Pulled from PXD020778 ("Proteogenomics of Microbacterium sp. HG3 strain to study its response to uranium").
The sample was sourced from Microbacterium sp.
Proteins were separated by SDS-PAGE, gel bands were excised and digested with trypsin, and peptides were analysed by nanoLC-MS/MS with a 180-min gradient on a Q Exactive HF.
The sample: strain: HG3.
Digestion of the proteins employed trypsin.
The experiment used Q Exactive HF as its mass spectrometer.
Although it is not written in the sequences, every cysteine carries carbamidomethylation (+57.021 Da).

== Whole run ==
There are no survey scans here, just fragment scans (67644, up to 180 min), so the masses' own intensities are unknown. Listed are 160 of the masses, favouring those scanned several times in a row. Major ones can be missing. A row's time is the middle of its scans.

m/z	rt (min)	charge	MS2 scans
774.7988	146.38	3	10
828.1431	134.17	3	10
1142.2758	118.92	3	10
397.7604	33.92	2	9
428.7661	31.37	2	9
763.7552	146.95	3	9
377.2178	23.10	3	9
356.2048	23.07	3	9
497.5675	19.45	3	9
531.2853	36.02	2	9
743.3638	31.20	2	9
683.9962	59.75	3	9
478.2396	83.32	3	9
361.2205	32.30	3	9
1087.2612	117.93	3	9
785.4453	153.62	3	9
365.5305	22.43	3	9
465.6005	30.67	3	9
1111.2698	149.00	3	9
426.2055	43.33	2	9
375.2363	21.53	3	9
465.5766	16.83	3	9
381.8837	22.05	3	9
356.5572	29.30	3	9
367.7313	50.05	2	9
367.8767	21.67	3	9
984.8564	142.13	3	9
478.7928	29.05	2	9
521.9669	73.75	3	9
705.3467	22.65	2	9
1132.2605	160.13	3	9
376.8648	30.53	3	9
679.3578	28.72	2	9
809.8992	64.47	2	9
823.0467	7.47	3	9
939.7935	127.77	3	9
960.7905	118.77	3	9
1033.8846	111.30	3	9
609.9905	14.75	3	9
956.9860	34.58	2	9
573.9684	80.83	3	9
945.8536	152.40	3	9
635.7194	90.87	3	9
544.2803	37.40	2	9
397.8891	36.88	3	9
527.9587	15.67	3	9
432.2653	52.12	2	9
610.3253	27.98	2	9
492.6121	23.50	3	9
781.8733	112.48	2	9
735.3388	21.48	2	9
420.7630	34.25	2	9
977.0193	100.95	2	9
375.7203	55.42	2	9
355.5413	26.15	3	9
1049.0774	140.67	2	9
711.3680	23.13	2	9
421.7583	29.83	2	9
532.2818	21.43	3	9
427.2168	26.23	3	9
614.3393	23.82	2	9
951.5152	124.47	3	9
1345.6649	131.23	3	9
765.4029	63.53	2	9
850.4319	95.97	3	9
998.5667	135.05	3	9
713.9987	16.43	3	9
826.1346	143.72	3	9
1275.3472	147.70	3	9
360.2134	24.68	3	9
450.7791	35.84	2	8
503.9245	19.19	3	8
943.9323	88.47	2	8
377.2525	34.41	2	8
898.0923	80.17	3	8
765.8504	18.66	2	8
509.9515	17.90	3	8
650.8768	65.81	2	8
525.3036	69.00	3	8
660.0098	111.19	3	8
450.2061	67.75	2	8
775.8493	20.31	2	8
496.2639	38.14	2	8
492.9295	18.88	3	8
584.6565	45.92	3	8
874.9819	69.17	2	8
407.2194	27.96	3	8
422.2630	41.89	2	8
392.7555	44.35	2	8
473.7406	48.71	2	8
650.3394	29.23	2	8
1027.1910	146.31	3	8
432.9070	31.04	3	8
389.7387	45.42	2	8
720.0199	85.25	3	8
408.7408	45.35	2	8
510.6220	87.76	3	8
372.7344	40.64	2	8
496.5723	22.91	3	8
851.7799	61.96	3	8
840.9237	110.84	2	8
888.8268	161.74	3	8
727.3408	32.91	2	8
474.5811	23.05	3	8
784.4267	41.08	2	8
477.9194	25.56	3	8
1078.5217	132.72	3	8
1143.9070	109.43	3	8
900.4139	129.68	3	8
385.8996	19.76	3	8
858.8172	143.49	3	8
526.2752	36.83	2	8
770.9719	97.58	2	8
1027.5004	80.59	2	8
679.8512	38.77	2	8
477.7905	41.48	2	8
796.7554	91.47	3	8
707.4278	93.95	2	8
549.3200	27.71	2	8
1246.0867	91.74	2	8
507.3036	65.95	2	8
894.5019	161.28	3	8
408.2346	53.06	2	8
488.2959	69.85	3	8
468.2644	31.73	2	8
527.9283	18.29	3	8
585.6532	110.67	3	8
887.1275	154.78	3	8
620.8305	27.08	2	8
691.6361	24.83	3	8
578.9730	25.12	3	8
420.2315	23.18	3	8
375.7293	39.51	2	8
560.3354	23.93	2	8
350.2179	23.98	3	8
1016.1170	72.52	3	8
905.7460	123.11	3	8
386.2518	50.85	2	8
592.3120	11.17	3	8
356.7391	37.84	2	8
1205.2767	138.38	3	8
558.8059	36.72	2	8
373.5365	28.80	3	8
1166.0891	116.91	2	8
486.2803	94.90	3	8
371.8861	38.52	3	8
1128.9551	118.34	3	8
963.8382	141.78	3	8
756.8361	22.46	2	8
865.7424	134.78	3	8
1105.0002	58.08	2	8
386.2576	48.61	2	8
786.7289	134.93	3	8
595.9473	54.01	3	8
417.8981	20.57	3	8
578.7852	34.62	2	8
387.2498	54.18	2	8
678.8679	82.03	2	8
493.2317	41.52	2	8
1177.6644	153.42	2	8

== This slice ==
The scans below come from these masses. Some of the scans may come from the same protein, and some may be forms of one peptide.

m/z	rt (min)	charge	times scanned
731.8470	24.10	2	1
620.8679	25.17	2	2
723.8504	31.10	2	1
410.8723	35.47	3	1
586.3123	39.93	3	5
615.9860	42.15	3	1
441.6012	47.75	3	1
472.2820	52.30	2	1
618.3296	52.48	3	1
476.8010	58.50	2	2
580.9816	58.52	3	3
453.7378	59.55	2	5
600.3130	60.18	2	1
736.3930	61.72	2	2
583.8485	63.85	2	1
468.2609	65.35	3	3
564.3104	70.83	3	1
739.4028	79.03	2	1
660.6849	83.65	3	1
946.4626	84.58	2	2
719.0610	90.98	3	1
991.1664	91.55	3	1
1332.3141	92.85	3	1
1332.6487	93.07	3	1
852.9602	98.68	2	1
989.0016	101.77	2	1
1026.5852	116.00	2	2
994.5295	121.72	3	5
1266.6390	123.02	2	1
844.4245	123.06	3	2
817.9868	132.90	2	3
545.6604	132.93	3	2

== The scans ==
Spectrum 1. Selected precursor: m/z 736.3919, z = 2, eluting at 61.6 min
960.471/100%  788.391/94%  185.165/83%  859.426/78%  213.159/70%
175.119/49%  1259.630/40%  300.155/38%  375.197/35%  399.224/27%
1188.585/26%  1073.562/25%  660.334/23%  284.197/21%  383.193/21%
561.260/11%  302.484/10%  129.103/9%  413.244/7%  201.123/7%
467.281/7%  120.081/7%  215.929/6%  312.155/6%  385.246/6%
Peptide matches:
#1 VLADLTAGAVADAER (99%)
What each peak is:
960.471	y10
788.391	y8
185.165	a2
859.426	y9
213.159	b2
175.119	y1
1259.630	y13
300.155	int(LAD)
375.197	y3
399.224	b4
1188.585	y12
1073.562	y11
660.334	y6
284.197	b3
561.260	y5

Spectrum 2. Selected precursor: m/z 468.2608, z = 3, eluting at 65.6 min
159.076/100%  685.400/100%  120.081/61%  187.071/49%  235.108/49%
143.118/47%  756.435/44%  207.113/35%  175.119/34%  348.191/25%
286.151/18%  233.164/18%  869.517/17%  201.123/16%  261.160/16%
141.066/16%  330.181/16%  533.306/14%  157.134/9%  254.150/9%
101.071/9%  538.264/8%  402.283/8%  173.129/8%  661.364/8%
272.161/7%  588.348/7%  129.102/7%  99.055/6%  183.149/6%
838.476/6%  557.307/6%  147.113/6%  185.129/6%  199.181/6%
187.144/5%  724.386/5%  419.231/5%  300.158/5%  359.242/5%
Peptide matches:
#1 DALSFLAPADRVK (99%)
What each peak is:
159.076	a2
685.400	y6
120.081	imm(F)
187.071	b2
235.108	int(SF)
756.435	y7
207.113	int(SF-CO)
348.191	int(LSF)
233.164	int(FL-CO)
869.517	y8
201.123	int(LS)
261.160	int(FL)
330.181	int(LSF-H2O)
157.134	int(AL-CO)
402.283	y3
173.129	int(LS-CO)
272.161	a3
588.348	y5
129.102	y1-H2O
147.113	y1
185.129	int(AL)
419.231	int(ALSF)
300.158	b3

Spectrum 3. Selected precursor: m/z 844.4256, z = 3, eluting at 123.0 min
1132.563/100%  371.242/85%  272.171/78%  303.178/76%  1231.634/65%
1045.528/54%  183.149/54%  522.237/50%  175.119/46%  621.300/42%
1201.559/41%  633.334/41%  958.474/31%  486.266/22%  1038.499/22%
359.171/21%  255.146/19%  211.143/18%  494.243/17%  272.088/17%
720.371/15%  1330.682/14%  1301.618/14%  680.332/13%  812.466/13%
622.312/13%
Peptide matches:
#1 VAFSGFAPGFGYVVSSDPLFDVPR (90%)
What each peak is:
1132.563	y10
371.242	y3
272.171	y2
1231.634	y11
1045.528	y9
183.149	int(PL-CO)
522.237	int(PGFGY)
175.119	y1
621.300	int(PGFGYV)
1201.559	b12
633.334	y5
486.266	y4
1038.499	b11
359.171	int(PGFG)
255.146	y2-NH3
211.143	int(PL)
1330.682	y12
680.332	b7

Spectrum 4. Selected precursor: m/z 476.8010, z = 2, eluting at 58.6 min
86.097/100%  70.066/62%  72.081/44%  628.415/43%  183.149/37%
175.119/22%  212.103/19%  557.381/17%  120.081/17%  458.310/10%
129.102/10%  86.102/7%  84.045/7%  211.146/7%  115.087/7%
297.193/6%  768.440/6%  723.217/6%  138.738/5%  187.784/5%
Peptide matches:
#1 GGPIAVGLLR (99%)
What each peak is:
86.097	imm(L/I)
70.066	imm(P)
72.081	imm(V)
628.415	y6
183.149	int(PI-CO)
175.119	y1
212.103	b3
557.381	y5
458.310	y4
211.146	int(PI)

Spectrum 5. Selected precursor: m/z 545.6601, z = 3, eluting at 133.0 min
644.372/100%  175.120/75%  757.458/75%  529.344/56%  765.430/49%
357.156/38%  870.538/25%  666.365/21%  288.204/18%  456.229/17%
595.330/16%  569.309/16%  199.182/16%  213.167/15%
Peptide matches:
#1 LPVPGMAVLLDQLLR (80%)
#2 IPVPGMAVLLDQLLR (15%)
What each peak is (first sequence):
644.372	y5
175.120	y1
757.458	y6
529.344	y4
765.430	b8
870.538	y7
666.365	b7
288.204	y2
456.229	int(PGMAV)
595.330	b6
569.309	int(PGMAVL)

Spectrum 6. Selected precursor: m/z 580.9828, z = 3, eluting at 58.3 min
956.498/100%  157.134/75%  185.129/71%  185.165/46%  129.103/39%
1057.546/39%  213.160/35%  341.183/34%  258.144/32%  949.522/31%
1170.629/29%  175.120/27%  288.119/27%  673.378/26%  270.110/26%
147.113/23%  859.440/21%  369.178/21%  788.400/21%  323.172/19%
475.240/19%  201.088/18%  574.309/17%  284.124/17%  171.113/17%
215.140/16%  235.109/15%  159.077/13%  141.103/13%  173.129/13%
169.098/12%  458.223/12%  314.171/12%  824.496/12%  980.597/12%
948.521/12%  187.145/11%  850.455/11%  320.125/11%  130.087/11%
Peptide matches:
#1 IAESAVLTPADVVHYR (99%)
What each peak is:
956.498	y8
157.134	a2
185.129	b2
185.165	int(VL-CO)
1057.546	y9
213.160	int(VL)
258.144	int(SAV)
1170.629	y10
175.120	y1
288.119	int(AES)
673.378	y5
270.110	int(AES-H2O)
859.440	y7
788.400	y6
475.240	y3
201.088	int(AE)
574.309	y4
284.124	int(PAD)
171.113	int(AV)
215.140	int(LT)
159.077	int(SA)
141.103	int(PA-CO)
169.098	int(PA)
458.223	y3-NH3
314.171	b3
187.145	int(LT-CO)

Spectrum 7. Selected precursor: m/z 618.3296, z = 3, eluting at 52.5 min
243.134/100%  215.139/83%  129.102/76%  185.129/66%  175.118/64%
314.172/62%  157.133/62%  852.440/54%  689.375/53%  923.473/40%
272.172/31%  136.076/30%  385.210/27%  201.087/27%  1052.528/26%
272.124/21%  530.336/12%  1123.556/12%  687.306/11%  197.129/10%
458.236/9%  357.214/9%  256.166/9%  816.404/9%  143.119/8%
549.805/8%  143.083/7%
Peptide matches:
#1 LEAAIAADPEARDEILR (99%)
What each peak is:
243.134	b2
215.139	a2
185.129	int(AI)
175.118	y1
314.172	b3
157.133	int(AI-CO)
852.440	b9
385.210	b4
201.087	int(EA)
1052.528	b11
272.124	int(EAA)
530.336	y4
357.214	a4
256.166	int(AAI)
549.805	y9++
143.083	int(AA)

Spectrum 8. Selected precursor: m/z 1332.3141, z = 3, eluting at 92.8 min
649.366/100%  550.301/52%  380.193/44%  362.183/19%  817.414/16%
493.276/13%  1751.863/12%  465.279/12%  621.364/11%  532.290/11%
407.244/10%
Peptide matches:
#1 ELHLGVPMVPTTDYINTIAPENEPEFPGDEEVERR isolated at M+1 (55%)
#2 none of these (45%)
What each peak is:
649.366	b6
550.301	b5
380.193	b3
362.183	b3-H2O
817.414	y6
493.276	b4
465.279	a4
532.290	b5-H2O

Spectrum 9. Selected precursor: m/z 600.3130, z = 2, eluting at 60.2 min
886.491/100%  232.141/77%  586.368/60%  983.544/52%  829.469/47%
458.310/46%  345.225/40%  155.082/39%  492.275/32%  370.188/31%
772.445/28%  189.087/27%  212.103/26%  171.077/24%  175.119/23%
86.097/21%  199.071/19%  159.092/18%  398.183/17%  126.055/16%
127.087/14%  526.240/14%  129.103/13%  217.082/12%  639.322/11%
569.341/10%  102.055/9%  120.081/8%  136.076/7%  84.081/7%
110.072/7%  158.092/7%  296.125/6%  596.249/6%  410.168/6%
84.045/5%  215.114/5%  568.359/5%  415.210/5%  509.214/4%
Peptide matches:
#1 ESPGGWQLIGR (99%)
What each peak is:
886.491	y8
232.141	y2
586.368	y5
983.544	y9
829.469	y7
458.310	y4
345.225	y3
155.082	int(PG)
492.275	y9++
772.445	y6
189.087	a2
212.103	int(PGG)
175.119	y1
86.097	imm(L/I)
199.071	b2-H2O
159.092	imm(W)
398.183	int(PGGW)
127.087	int(PG-CO)
526.240	int(PGGWQ)
217.082	b2
639.322	int(PGGWQL)
569.341	y5-NH3
102.055	a1
158.092	y1-NH3
296.125	b3-H2O
596.249	b6-H2O
410.168	b5-H2O
84.045	imm(E-H2O)
215.114	y2-NH3

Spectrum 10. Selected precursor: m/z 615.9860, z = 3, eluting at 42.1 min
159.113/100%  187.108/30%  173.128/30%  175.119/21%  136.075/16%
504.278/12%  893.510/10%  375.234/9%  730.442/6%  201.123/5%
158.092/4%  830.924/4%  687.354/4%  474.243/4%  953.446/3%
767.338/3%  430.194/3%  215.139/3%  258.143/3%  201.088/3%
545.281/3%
Peptide matches:
#1 SVASDRHAEYLIELSR (90%)
What each peak is:
159.113	a2
187.108	b2
173.128	int(LS-CO)
175.119	y1
136.075	imm(Y)
504.278	y4
893.510	y7
375.234	y3
730.442	y6
201.123	int(LS)
158.092	y1-NH3
953.446	b9
258.143	b3
201.088	int(AE)

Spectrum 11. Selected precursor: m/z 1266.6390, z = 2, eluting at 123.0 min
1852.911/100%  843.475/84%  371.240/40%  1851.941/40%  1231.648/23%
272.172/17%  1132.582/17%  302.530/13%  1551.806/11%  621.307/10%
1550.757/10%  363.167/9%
Peptide matches:
#1 VAFSGFAPGFGYVVSSDPLFDVPR isolated at M+1 (90%)
What each peak is:
843.475	y7
371.240	y3
1851.941	y17
1231.648	y11
272.172	y2
1132.582	y10
621.307	int(PGFGYV)
1550.757	y14
363.167	int(AFSG)

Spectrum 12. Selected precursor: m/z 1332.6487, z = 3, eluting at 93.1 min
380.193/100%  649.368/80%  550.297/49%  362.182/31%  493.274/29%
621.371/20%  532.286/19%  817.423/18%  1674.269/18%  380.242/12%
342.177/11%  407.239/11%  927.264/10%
Peptide matches:
#1 ELHLGVPMVPTTDYINTIAPENEPEFPGDEEVERR isolated at M+2 (55%)
#2 none of these (45%)
What each peak is:
380.193	b3
649.368	b6
550.297	b5
362.182	b3-H2O
493.274	b4
621.371	a6
532.286	b5-H2O
817.423	y6
407.239	int(HLGV)

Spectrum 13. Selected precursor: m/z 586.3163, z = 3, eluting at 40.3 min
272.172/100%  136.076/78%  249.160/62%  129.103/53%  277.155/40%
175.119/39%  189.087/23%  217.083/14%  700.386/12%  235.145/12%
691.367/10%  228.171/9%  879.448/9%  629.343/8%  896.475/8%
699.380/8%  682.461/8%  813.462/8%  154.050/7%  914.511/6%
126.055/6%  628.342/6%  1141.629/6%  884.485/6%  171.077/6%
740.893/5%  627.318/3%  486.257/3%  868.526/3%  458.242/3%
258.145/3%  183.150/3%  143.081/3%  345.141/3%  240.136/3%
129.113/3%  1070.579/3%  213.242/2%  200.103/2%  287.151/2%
Peptide matches:
#1 LYVKEEVPFYTGRR (90%)
What each peak is:
136.076	imm(Y)
249.160	a2
277.155	b2
175.119	y1
691.367	y11++
228.171	int(VK)
879.448	y7-NH3
896.475	y7
740.893	y12++
627.318	y10++
486.257	int(VKEE)
258.145	int(KE)
240.136	int(KE-H2O)
129.113	imm(R)

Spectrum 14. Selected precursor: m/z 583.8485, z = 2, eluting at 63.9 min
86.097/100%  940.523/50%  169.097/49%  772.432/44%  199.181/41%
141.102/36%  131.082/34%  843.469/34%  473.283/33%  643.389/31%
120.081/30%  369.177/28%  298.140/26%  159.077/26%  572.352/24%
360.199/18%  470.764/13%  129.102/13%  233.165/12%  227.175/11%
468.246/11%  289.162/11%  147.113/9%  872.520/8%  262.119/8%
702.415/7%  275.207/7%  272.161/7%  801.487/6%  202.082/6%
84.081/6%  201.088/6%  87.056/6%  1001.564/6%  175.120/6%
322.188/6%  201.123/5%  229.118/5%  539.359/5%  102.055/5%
Peptide matches:
#1 LLPAEAVLAGGR (99%)
What each peak is:
86.097	imm(L/I)
940.523	y10
169.097	int(PA)
772.432	y8
199.181	a2
141.102	int(PA-CO)
843.469	y9
473.283	y5
643.389	y7
369.177	int(PAEA)
298.140	int(PAE)
572.352	y6
360.199	y4
470.764	y10++
227.175	b2
468.246	int(PAEAV)
289.162	y3
201.088	int(AE)
175.120	y1
102.055	imm(E)

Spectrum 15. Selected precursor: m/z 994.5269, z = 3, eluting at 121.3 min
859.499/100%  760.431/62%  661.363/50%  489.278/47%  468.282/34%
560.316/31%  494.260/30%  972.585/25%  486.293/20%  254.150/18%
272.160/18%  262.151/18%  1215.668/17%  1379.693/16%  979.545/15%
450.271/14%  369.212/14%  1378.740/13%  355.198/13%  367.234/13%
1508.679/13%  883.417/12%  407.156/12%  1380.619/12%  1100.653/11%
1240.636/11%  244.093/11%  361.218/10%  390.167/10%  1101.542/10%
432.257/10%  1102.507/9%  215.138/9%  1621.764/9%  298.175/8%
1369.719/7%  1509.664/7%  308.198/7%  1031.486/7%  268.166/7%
Peptide matches: no reliable match

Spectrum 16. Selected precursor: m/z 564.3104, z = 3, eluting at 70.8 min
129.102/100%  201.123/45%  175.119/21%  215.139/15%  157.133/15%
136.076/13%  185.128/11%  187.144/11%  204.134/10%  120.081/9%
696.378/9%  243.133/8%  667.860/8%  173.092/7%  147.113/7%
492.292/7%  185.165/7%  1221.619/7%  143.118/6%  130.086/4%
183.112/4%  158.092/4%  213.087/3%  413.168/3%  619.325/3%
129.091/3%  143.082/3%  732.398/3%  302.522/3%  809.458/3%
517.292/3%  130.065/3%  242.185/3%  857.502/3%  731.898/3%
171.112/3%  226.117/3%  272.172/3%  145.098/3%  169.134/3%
Peptide matches:
#1 DLKTLELDRDLFGR (90%)
What each peak is:
201.123	a2
175.119	y1
120.081	imm(F)
667.860	y11++
492.292	y4
158.092	y1-NH3
732.398	y12++ M+1
731.898	y12++

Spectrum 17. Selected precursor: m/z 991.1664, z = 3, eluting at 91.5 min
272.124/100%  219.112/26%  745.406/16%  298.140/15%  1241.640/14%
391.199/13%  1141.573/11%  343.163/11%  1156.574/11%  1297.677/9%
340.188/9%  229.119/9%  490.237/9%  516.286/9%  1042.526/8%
Peptide matches:
#1 AEAFAGLDEVTSIALADRPEGNVEAAAGAR (60%)
#2 none of these (40%)
What each peak is:
272.124	b3
219.112	int(AF)
1241.640	y25++
1141.573	y12
343.163	int(NVE)
1156.574	y23++
1297.677	y13
229.119	int(LD)
490.237	b5
516.286	y6

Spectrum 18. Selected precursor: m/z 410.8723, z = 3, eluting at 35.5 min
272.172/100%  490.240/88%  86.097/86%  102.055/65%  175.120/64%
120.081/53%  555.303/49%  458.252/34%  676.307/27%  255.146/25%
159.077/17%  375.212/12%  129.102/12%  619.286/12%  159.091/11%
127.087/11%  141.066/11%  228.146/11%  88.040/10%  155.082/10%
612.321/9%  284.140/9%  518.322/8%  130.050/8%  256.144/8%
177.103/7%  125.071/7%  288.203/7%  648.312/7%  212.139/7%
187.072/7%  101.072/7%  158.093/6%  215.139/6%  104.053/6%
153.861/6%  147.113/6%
Peptide matches:
#1 RAFDEGPWPR (99%)
What each peak is:
272.172	y2
490.240	b4
102.055	imm(E)
175.120	y1
120.081	imm(F)
555.303	y4
458.252	y3
676.307	b6
255.146	y2-NH3
159.077	int(EG-CO)
375.212	b3
619.286	b5
159.091	imm(W)
127.087	int(GP-CO)
228.146	b2
88.040	imm(D)
155.082	int(GP)
612.321	y5
284.140	int(PW)
256.144	int(PW-CO)
648.312	a6
187.072	int(EG)
158.093	y1-NH3

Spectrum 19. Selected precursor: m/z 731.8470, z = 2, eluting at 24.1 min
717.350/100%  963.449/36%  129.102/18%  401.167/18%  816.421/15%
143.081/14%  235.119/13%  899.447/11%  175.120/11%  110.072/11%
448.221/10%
Peptide matches:
#1 AAEEVM[Oxidation]VPATSGER (99%)
What each peak is:
717.350	y7
963.449	y9
401.167	b4
816.421	y8
143.081	b2
175.120	y1
448.221	y4

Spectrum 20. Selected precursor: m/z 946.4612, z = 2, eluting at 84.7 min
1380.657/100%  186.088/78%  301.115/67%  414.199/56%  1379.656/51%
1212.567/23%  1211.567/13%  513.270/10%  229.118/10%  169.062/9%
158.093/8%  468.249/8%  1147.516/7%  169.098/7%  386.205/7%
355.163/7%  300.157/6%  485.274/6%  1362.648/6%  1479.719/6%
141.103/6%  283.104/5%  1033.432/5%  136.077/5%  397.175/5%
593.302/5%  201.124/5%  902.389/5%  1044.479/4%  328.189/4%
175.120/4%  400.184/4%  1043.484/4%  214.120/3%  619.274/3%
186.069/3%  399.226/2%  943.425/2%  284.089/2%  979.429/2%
Peptide matches:
#1 NADLVPAPATSFDDMISK (90%)
What each peak is:
186.088	b2
301.115	b3
414.199	b4
1379.656	y13
1211.567	y11
513.270	b5
229.118	int(DL)
169.062	b2-NH3
158.093	a2
169.098	int(PA)
386.205	a4
300.157	int(ADL)
485.274	a5
141.103	int(PA-CO)
283.104	b3-H2O
397.175	b4-NH3
593.302	y5
201.124	int(IS)
1044.479	y9 M+1
328.189	int(DLV)
1043.484	y9
619.274	int(PATSFD)
399.226	int(ADLV)
284.089	b3-NH3

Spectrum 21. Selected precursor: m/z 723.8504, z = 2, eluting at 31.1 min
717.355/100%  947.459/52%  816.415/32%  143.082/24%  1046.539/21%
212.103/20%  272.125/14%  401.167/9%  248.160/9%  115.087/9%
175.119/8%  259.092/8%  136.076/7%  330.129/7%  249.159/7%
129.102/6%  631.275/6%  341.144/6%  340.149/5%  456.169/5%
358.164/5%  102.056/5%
Relative to scan 19, the neutral mass is about 15.99 Da lighter. The peaks in common include that scan's b2, b4, y1, y7 and y8. Shifted by that mass: scan 19's y9 to 947.459.
Peptide matches:
#1 AAEEVMVPATSGER (99%)
What each peak is:
717.355	y7
947.459	y9
816.415	y8
143.082	b2
1046.539	y10
272.125	b3
401.167	b4
115.087	a2
175.119	y1
259.092	int(EE)
330.129	int(AEE)
631.275	b6
340.149	int(EEV-H2O)
358.164	int(EEV)
102.056	imm(E)

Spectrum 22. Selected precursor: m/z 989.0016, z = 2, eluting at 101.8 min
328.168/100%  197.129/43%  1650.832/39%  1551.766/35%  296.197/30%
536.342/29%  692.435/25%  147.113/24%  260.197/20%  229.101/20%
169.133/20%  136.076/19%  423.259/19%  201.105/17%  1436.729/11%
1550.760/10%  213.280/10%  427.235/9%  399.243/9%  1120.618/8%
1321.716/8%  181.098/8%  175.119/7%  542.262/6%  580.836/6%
Peptide matches:
#1 MPVVDDEADDVVGVLYLK (99%)
What each peak is:
328.168	b3
197.129	int(PV)
296.197	int(PVV)
536.342	y4
692.435	y6
147.113	y1
260.197	y2
229.101	b2
169.133	int(PV-CO)
136.076	imm(Y)
423.259	y3
201.105	a2
1550.760	y14
427.235	b4
399.243	a4
1120.618	y10
542.262	b5

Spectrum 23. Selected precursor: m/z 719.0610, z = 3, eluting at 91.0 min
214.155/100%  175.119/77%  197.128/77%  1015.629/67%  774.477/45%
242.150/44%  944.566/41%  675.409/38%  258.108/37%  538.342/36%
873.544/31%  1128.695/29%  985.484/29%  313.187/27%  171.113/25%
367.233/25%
Peptide matches:
#1 QLAVADAADGDLAAVVHHLIR (99%)
What each peak is:
214.155	a2
175.119	y1
1015.629	y9
774.477	y6
242.150	b2
944.566	y8
675.409	y5
258.108	int(ADA)
538.342	y4
873.544	y7
1128.695	y10
313.187	b3
171.113	int(AV)

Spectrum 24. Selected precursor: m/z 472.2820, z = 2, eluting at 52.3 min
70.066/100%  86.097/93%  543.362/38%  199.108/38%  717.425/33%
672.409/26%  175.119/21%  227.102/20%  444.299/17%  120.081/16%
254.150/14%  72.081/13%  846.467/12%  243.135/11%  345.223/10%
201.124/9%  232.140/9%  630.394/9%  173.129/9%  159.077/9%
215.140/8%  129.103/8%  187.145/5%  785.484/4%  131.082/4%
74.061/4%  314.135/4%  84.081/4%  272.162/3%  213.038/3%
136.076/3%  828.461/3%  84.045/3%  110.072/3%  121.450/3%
Peptide matches:
#1 ASLEVVLGR (99%)
What each peak is:
86.097	imm(L/I)
543.362	y5
672.409	y6
175.119	y1
444.299	y4
254.150	b3-H2O
72.081	imm(V)
243.135	int(LE)
345.223	y3
201.124	int(SL)
232.140	y2
173.129	int(SL-CO)
159.077	b2
215.140	int(LE-CO)
785.484	y7
131.082	a2
272.162	b3
84.045	imm(E-H2O)

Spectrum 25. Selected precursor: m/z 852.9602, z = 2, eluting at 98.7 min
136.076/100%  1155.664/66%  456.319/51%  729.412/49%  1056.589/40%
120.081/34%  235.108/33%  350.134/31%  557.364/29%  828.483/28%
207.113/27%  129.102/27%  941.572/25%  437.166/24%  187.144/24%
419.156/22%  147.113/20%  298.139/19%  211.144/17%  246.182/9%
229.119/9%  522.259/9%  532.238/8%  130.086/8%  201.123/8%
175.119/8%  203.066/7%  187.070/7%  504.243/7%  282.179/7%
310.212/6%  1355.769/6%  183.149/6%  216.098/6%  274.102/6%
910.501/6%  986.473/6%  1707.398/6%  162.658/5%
Peptide matches:
#1 YADSIVDLVGDTPLVK (99%)
What each peak is:
136.076	imm(Y)
1155.664	y11
456.319	y4
729.412	y7
1056.589	y10
235.108	b2
350.134	b3
557.364	y5
828.483	y8
207.113	a2
129.102	y1-H2O
941.572	y9
437.166	b4
419.156	b4-H2O
147.113	y1
211.144	int(PL)
246.182	y2
229.119	int(DL)
532.238	b5-H2O
130.086	y1-NH3
201.123	int(SI)
203.066	int(DS)
187.070	int(AD)
310.212	int(PLV)
1355.769	y13
183.149	int(PL-CO)
274.102	int(ADS)

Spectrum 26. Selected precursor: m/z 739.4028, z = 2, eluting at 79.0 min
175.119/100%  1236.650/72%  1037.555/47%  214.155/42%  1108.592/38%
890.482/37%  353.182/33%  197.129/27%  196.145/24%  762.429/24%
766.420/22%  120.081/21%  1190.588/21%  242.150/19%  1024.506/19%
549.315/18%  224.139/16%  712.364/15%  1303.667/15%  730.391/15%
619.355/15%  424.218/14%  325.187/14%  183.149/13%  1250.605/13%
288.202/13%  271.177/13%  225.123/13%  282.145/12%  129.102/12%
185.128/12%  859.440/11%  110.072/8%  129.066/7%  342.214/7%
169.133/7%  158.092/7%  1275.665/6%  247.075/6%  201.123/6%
Peptide matches:
#1 QLGAAFQNVNFLR (99%)
What each peak is:
175.119	y1
1236.650	y11
1037.555	y8
214.155	a2
1108.592	y9
890.482	y7
353.182	b4-NH3
762.429	y6
120.081	imm(F)
1190.588	b11
242.150	b2
549.315	y4
224.139	b2-H2O
1303.667	b12
730.391	p-H2O++
424.218	b5-NH3
288.202	y2
271.177	a3
225.123	b2-NH3
282.145	b3-NH3
129.066	int(GA)
158.092	y1-NH3

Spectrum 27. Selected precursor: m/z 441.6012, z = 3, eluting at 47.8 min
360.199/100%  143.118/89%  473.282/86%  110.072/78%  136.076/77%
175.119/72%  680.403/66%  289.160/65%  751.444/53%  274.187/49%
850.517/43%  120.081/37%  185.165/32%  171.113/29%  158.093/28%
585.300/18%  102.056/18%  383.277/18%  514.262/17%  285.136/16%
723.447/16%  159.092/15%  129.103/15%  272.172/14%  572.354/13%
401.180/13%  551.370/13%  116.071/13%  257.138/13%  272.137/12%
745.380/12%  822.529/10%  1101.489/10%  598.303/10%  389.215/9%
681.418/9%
Compared with scan 14, the neutral mass is about 156.10 Da heavier. The peaks in common include scan 14's y1, y3, y4, y5 and y6. Shifted by that mass: scan 14's b2 to 383.277 (b3 here).
Peptide matches:
#1 RLLPAEAVLAGGR (99%)
What each peak is:
360.199	y4
143.118	int(AV-CO)
473.282	y5
175.119	y1
680.403	b6
289.160	y3
751.444	b7
850.517	b8
171.113	int(AV)
158.093	y1-NH3
102.056	imm(E)
383.277	b3
723.447	a7
572.354	y6
551.370	b5
272.137	y3-NH3
Likely co-fragmented peptide: REDLAYWDVR/3 at m/z 441.55, with y2 274.187, y3 389.215, b3 401.180, b4 514.262, b5 585.300

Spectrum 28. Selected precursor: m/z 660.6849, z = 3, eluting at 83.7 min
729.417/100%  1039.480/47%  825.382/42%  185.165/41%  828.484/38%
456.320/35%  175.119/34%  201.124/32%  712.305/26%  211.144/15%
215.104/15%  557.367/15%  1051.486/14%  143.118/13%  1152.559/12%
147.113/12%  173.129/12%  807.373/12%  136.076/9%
Against scan 25, the neutral mass is about 275.13 Da heavier. Shared peaks include scan 25's y1, y4, y5, y7 and y8. Moved by the same mass: scan 25's b4 to 712.305 (b6 here).
Peptide matches:
#1 M[Oxidation]KYADSIVDLVGDTPLVK (90%)
What each peak is:
729.417	y7
1039.480	b9
825.382	b7
828.484	y8
456.320	y4
201.124	int(SI)
712.305	b6
211.144	int(PL)
215.104	int(VD)
557.367	y5
1152.559	b10
147.113	y1
173.129	int(SI-CO)
807.373	b7-H2O
136.076	imm(Y)

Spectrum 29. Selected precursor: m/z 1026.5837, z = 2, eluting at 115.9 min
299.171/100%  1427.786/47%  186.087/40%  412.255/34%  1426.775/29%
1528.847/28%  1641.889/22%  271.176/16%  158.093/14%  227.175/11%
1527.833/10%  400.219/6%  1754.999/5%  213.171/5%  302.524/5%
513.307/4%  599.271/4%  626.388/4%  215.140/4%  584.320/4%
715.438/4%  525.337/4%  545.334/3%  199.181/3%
Peptide matches:
#1 NAIIITPSADLDLAVADLVK (90%)
What each peak is:
299.171	b3
1427.786	y14 M+1
186.087	b2
412.255	b4
1426.775	y14
271.176	a3
158.093	a2
227.175	int(II)
1527.833	y15
599.271	int(PSADLD)
626.388	b6
215.140	int(IT)
715.438	y7
525.337	b5
545.334	y5
199.181	int(II-CO)

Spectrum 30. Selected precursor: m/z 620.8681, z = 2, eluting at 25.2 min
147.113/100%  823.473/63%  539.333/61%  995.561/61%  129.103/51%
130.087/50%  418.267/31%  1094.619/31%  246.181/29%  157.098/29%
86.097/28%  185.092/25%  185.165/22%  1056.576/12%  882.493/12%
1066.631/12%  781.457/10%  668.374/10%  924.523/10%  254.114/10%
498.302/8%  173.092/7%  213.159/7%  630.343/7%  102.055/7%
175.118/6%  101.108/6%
Peptide matches:
#1 LVERIPDTAVK (99%)
What each peak is:
147.113	y1
823.473	b7
995.561	b9
129.103	y1-H2O
130.087	y1-NH3
418.267	y4
1094.619	b10
246.181	y2
86.097	imm(L/I)
185.165	a2
882.493	y8-NH3
1066.631	a10
924.523	b8
498.302	b4
173.092	int(TA)
213.159	b2
630.343	y6
102.055	imm(E)
101.108	imm(K)
Likely co-fragmented peptide: SPSSTIEPPVAR/2 at m/z 620.83, with y1 175.118, b2 185.092, y5 539.333, y6 668.374, y7 781.457, y10 1056.576

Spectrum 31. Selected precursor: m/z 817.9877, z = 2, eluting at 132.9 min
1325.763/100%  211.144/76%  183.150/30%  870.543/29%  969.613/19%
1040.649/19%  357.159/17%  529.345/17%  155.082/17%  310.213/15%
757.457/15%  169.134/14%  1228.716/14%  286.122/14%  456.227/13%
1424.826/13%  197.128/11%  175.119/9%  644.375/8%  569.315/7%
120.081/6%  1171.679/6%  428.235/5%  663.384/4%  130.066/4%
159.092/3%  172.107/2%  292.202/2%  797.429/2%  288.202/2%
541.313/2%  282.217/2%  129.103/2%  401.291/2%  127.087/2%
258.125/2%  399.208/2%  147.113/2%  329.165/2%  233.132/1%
Peptide matches:
#1 LPVPGMAVLLDQLLR (80%)
#2 IPVPGMAVLLDQLLR (15%)
What each peak is (first sequence):
1325.763	y12
211.144	b2
183.150	a2
870.543	y7
969.613	y8
1040.649	y9
357.159	int(PGMA)
529.345	y4
155.082	int(PG)
310.213	b3
757.457	y6
169.134	int(PV-CO)
1228.716	y11
286.122	int(PGM)
456.227	int(PGMAV)
1424.826	y13
197.128	int(PV)
175.119	y1
644.375	y5
569.315	int(PGMAVL)
1171.679	y10
663.384	y12++
292.202	b3-H2O
288.202	y2
282.217	a3
401.291	y3
127.087	int(PG-CO)

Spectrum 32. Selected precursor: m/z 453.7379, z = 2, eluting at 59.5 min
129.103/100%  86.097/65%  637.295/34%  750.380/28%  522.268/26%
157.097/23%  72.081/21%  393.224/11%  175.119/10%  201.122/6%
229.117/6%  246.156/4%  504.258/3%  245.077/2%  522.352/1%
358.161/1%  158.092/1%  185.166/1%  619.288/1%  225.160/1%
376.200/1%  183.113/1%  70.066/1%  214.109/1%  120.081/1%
Peptide matches:
#1 GVLDEFAR (99%)
What each peak is:
129.103	a2
86.097	imm(L/I)
637.295	y5
750.380	y6
522.268	y4
157.097	b2
72.081	imm(V)
393.224	y3
175.119	y1
201.122	int(LD-CO)
229.117	int(LD)
246.156	y2
504.258	y4-H2O
245.077	int(DE)
358.161	int(LDE)
158.092	y1-NH3
619.288	y5-H2O
376.200	y3-NH3
120.081	imm(F)

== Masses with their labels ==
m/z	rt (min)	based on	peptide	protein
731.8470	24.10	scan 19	AAEEVM[Oxidation]VPATSGER	-
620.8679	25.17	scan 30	LVERIPDTAVK	trpC1
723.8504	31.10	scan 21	AAEEVMVPATSGER	-
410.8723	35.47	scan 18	RAFDEGPWPR	Betaine-aldehyde dehydrogenase (A0A147EW87)
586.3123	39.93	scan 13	LYVKEEVPFYTGRR	-
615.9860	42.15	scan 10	SVASDRHAEYLIELSR	-
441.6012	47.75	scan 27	RLLPAEAVLAGGR	DUF2183 domain-containing protein (A0AAD4A0I6)
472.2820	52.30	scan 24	ASLEVVLGR	-
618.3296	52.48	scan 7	LEAAIAADPEARDEILR	-
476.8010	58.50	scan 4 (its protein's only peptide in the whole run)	GGPIAVGLLR	Molybdopterin-binding protein (A0AAJ5VC10) (rests on one peptide)
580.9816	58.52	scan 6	IAESAVLTPADVVHYR	trpC1
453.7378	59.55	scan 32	GVLDEFAR	-
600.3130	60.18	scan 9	ESPGGWQLIGR	5-oxoprolinase/urea amidolyase family protein (A0AAD3ZY50)
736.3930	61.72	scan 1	VLADLTAGAVADAER	trpC1
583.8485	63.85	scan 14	LLPAEAVLAGGR	DUF2183 domain-containing protein (A0AAD4A0I6)
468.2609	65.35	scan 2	DALSFLAPADRVK	trpC1
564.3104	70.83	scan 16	DLKTLELDRDLFGR	trpC1
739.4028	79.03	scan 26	QLGAAFQNVNFLR	Squalene/phytoene synthase family protein (A0ACD4B3B7)
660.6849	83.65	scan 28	M[Oxidation]KYADSIVDLVGDTPLVK	Cystathionine beta-synthase (A0AAJ5V9X9)
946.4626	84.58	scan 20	NADLVPAPATSFDDMISK	-
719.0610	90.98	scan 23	QLAVADAADGDLAAVVHHLIR	-
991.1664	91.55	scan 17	AEAFAGLDEVTSIALADRPEGNVEAAAGAR (uncertain)	-
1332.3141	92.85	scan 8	ELHLGVPMVPTTDYINTIAPENEPEFPGDEEVERR isolated at M+1 (uncertain)	-
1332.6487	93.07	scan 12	ELHLGVPMVPTTDYINTIAPENEPEFPGDEEVERR isolated at M+2 (uncertain)	-
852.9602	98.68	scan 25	YADSIVDLVGDTPLVK	Cystathionine beta-synthase (A0AAJ5V9X9)
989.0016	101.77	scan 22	MPVVDDEADDVVGVLYLK	-
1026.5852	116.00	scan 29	NAIIITPSADLDLAVADLVK	-
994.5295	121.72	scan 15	unlabelled	-
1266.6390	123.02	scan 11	VAFSGFAPGFGYVVSSDPLFDVPR isolated at M+1	5-oxoprolinase/urea amidolyase family protein (A0AAD3ZY50)
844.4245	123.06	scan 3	VAFSGFAPGFGYVVSSDPLFDVPR	5-oxoprolinase/urea amidolyase family protein (A0AAD3ZY50)
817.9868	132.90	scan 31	LPVPGMAVLLDQLLR (I or L uncertain)	DUF2183 domain-containing protein (A0AAD4A0I6)
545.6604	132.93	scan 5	LPVPGMAVLLDQLLR (I or L uncertain)	DUF2183 domain-containing protein (A0AAD4A0I6)

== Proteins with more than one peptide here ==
- Scans 1, 2, 6, 16 and 30: 5 peptides of indole-3-glycerol-phosphate synthase (trpC1, A0A4Y4B577, Microbacterium maritypicum). These scans cover residues 2-16, 38-50 and 189-229 of its 257 residues.
- Scans 3, 9 and 11: 2 peptides of 5-oxoprolinase/urea amidolyase family protein (F6W70_11615, A0AAD3ZY50, Microbacterium maritypicum). These scans cover residues 114-137 and 163-173 of its 539 residues.
- Scans 5, 14, 27 and 31: 3 peptides of DUF2183 domain-containing protein (F6W70_09725, A0AAD4A0I6, Microbacterium maritypicum). These scans cover residues 179-193 and 296-308 of its 341 residues.
- Scans 25 and 28: 2 peptides of Cystathionine beta-synthase (PWF71_13295, A0AAJ5V9X9, Microbacterium maritypicum). These scans cover residues 1-18 of its 458 residues.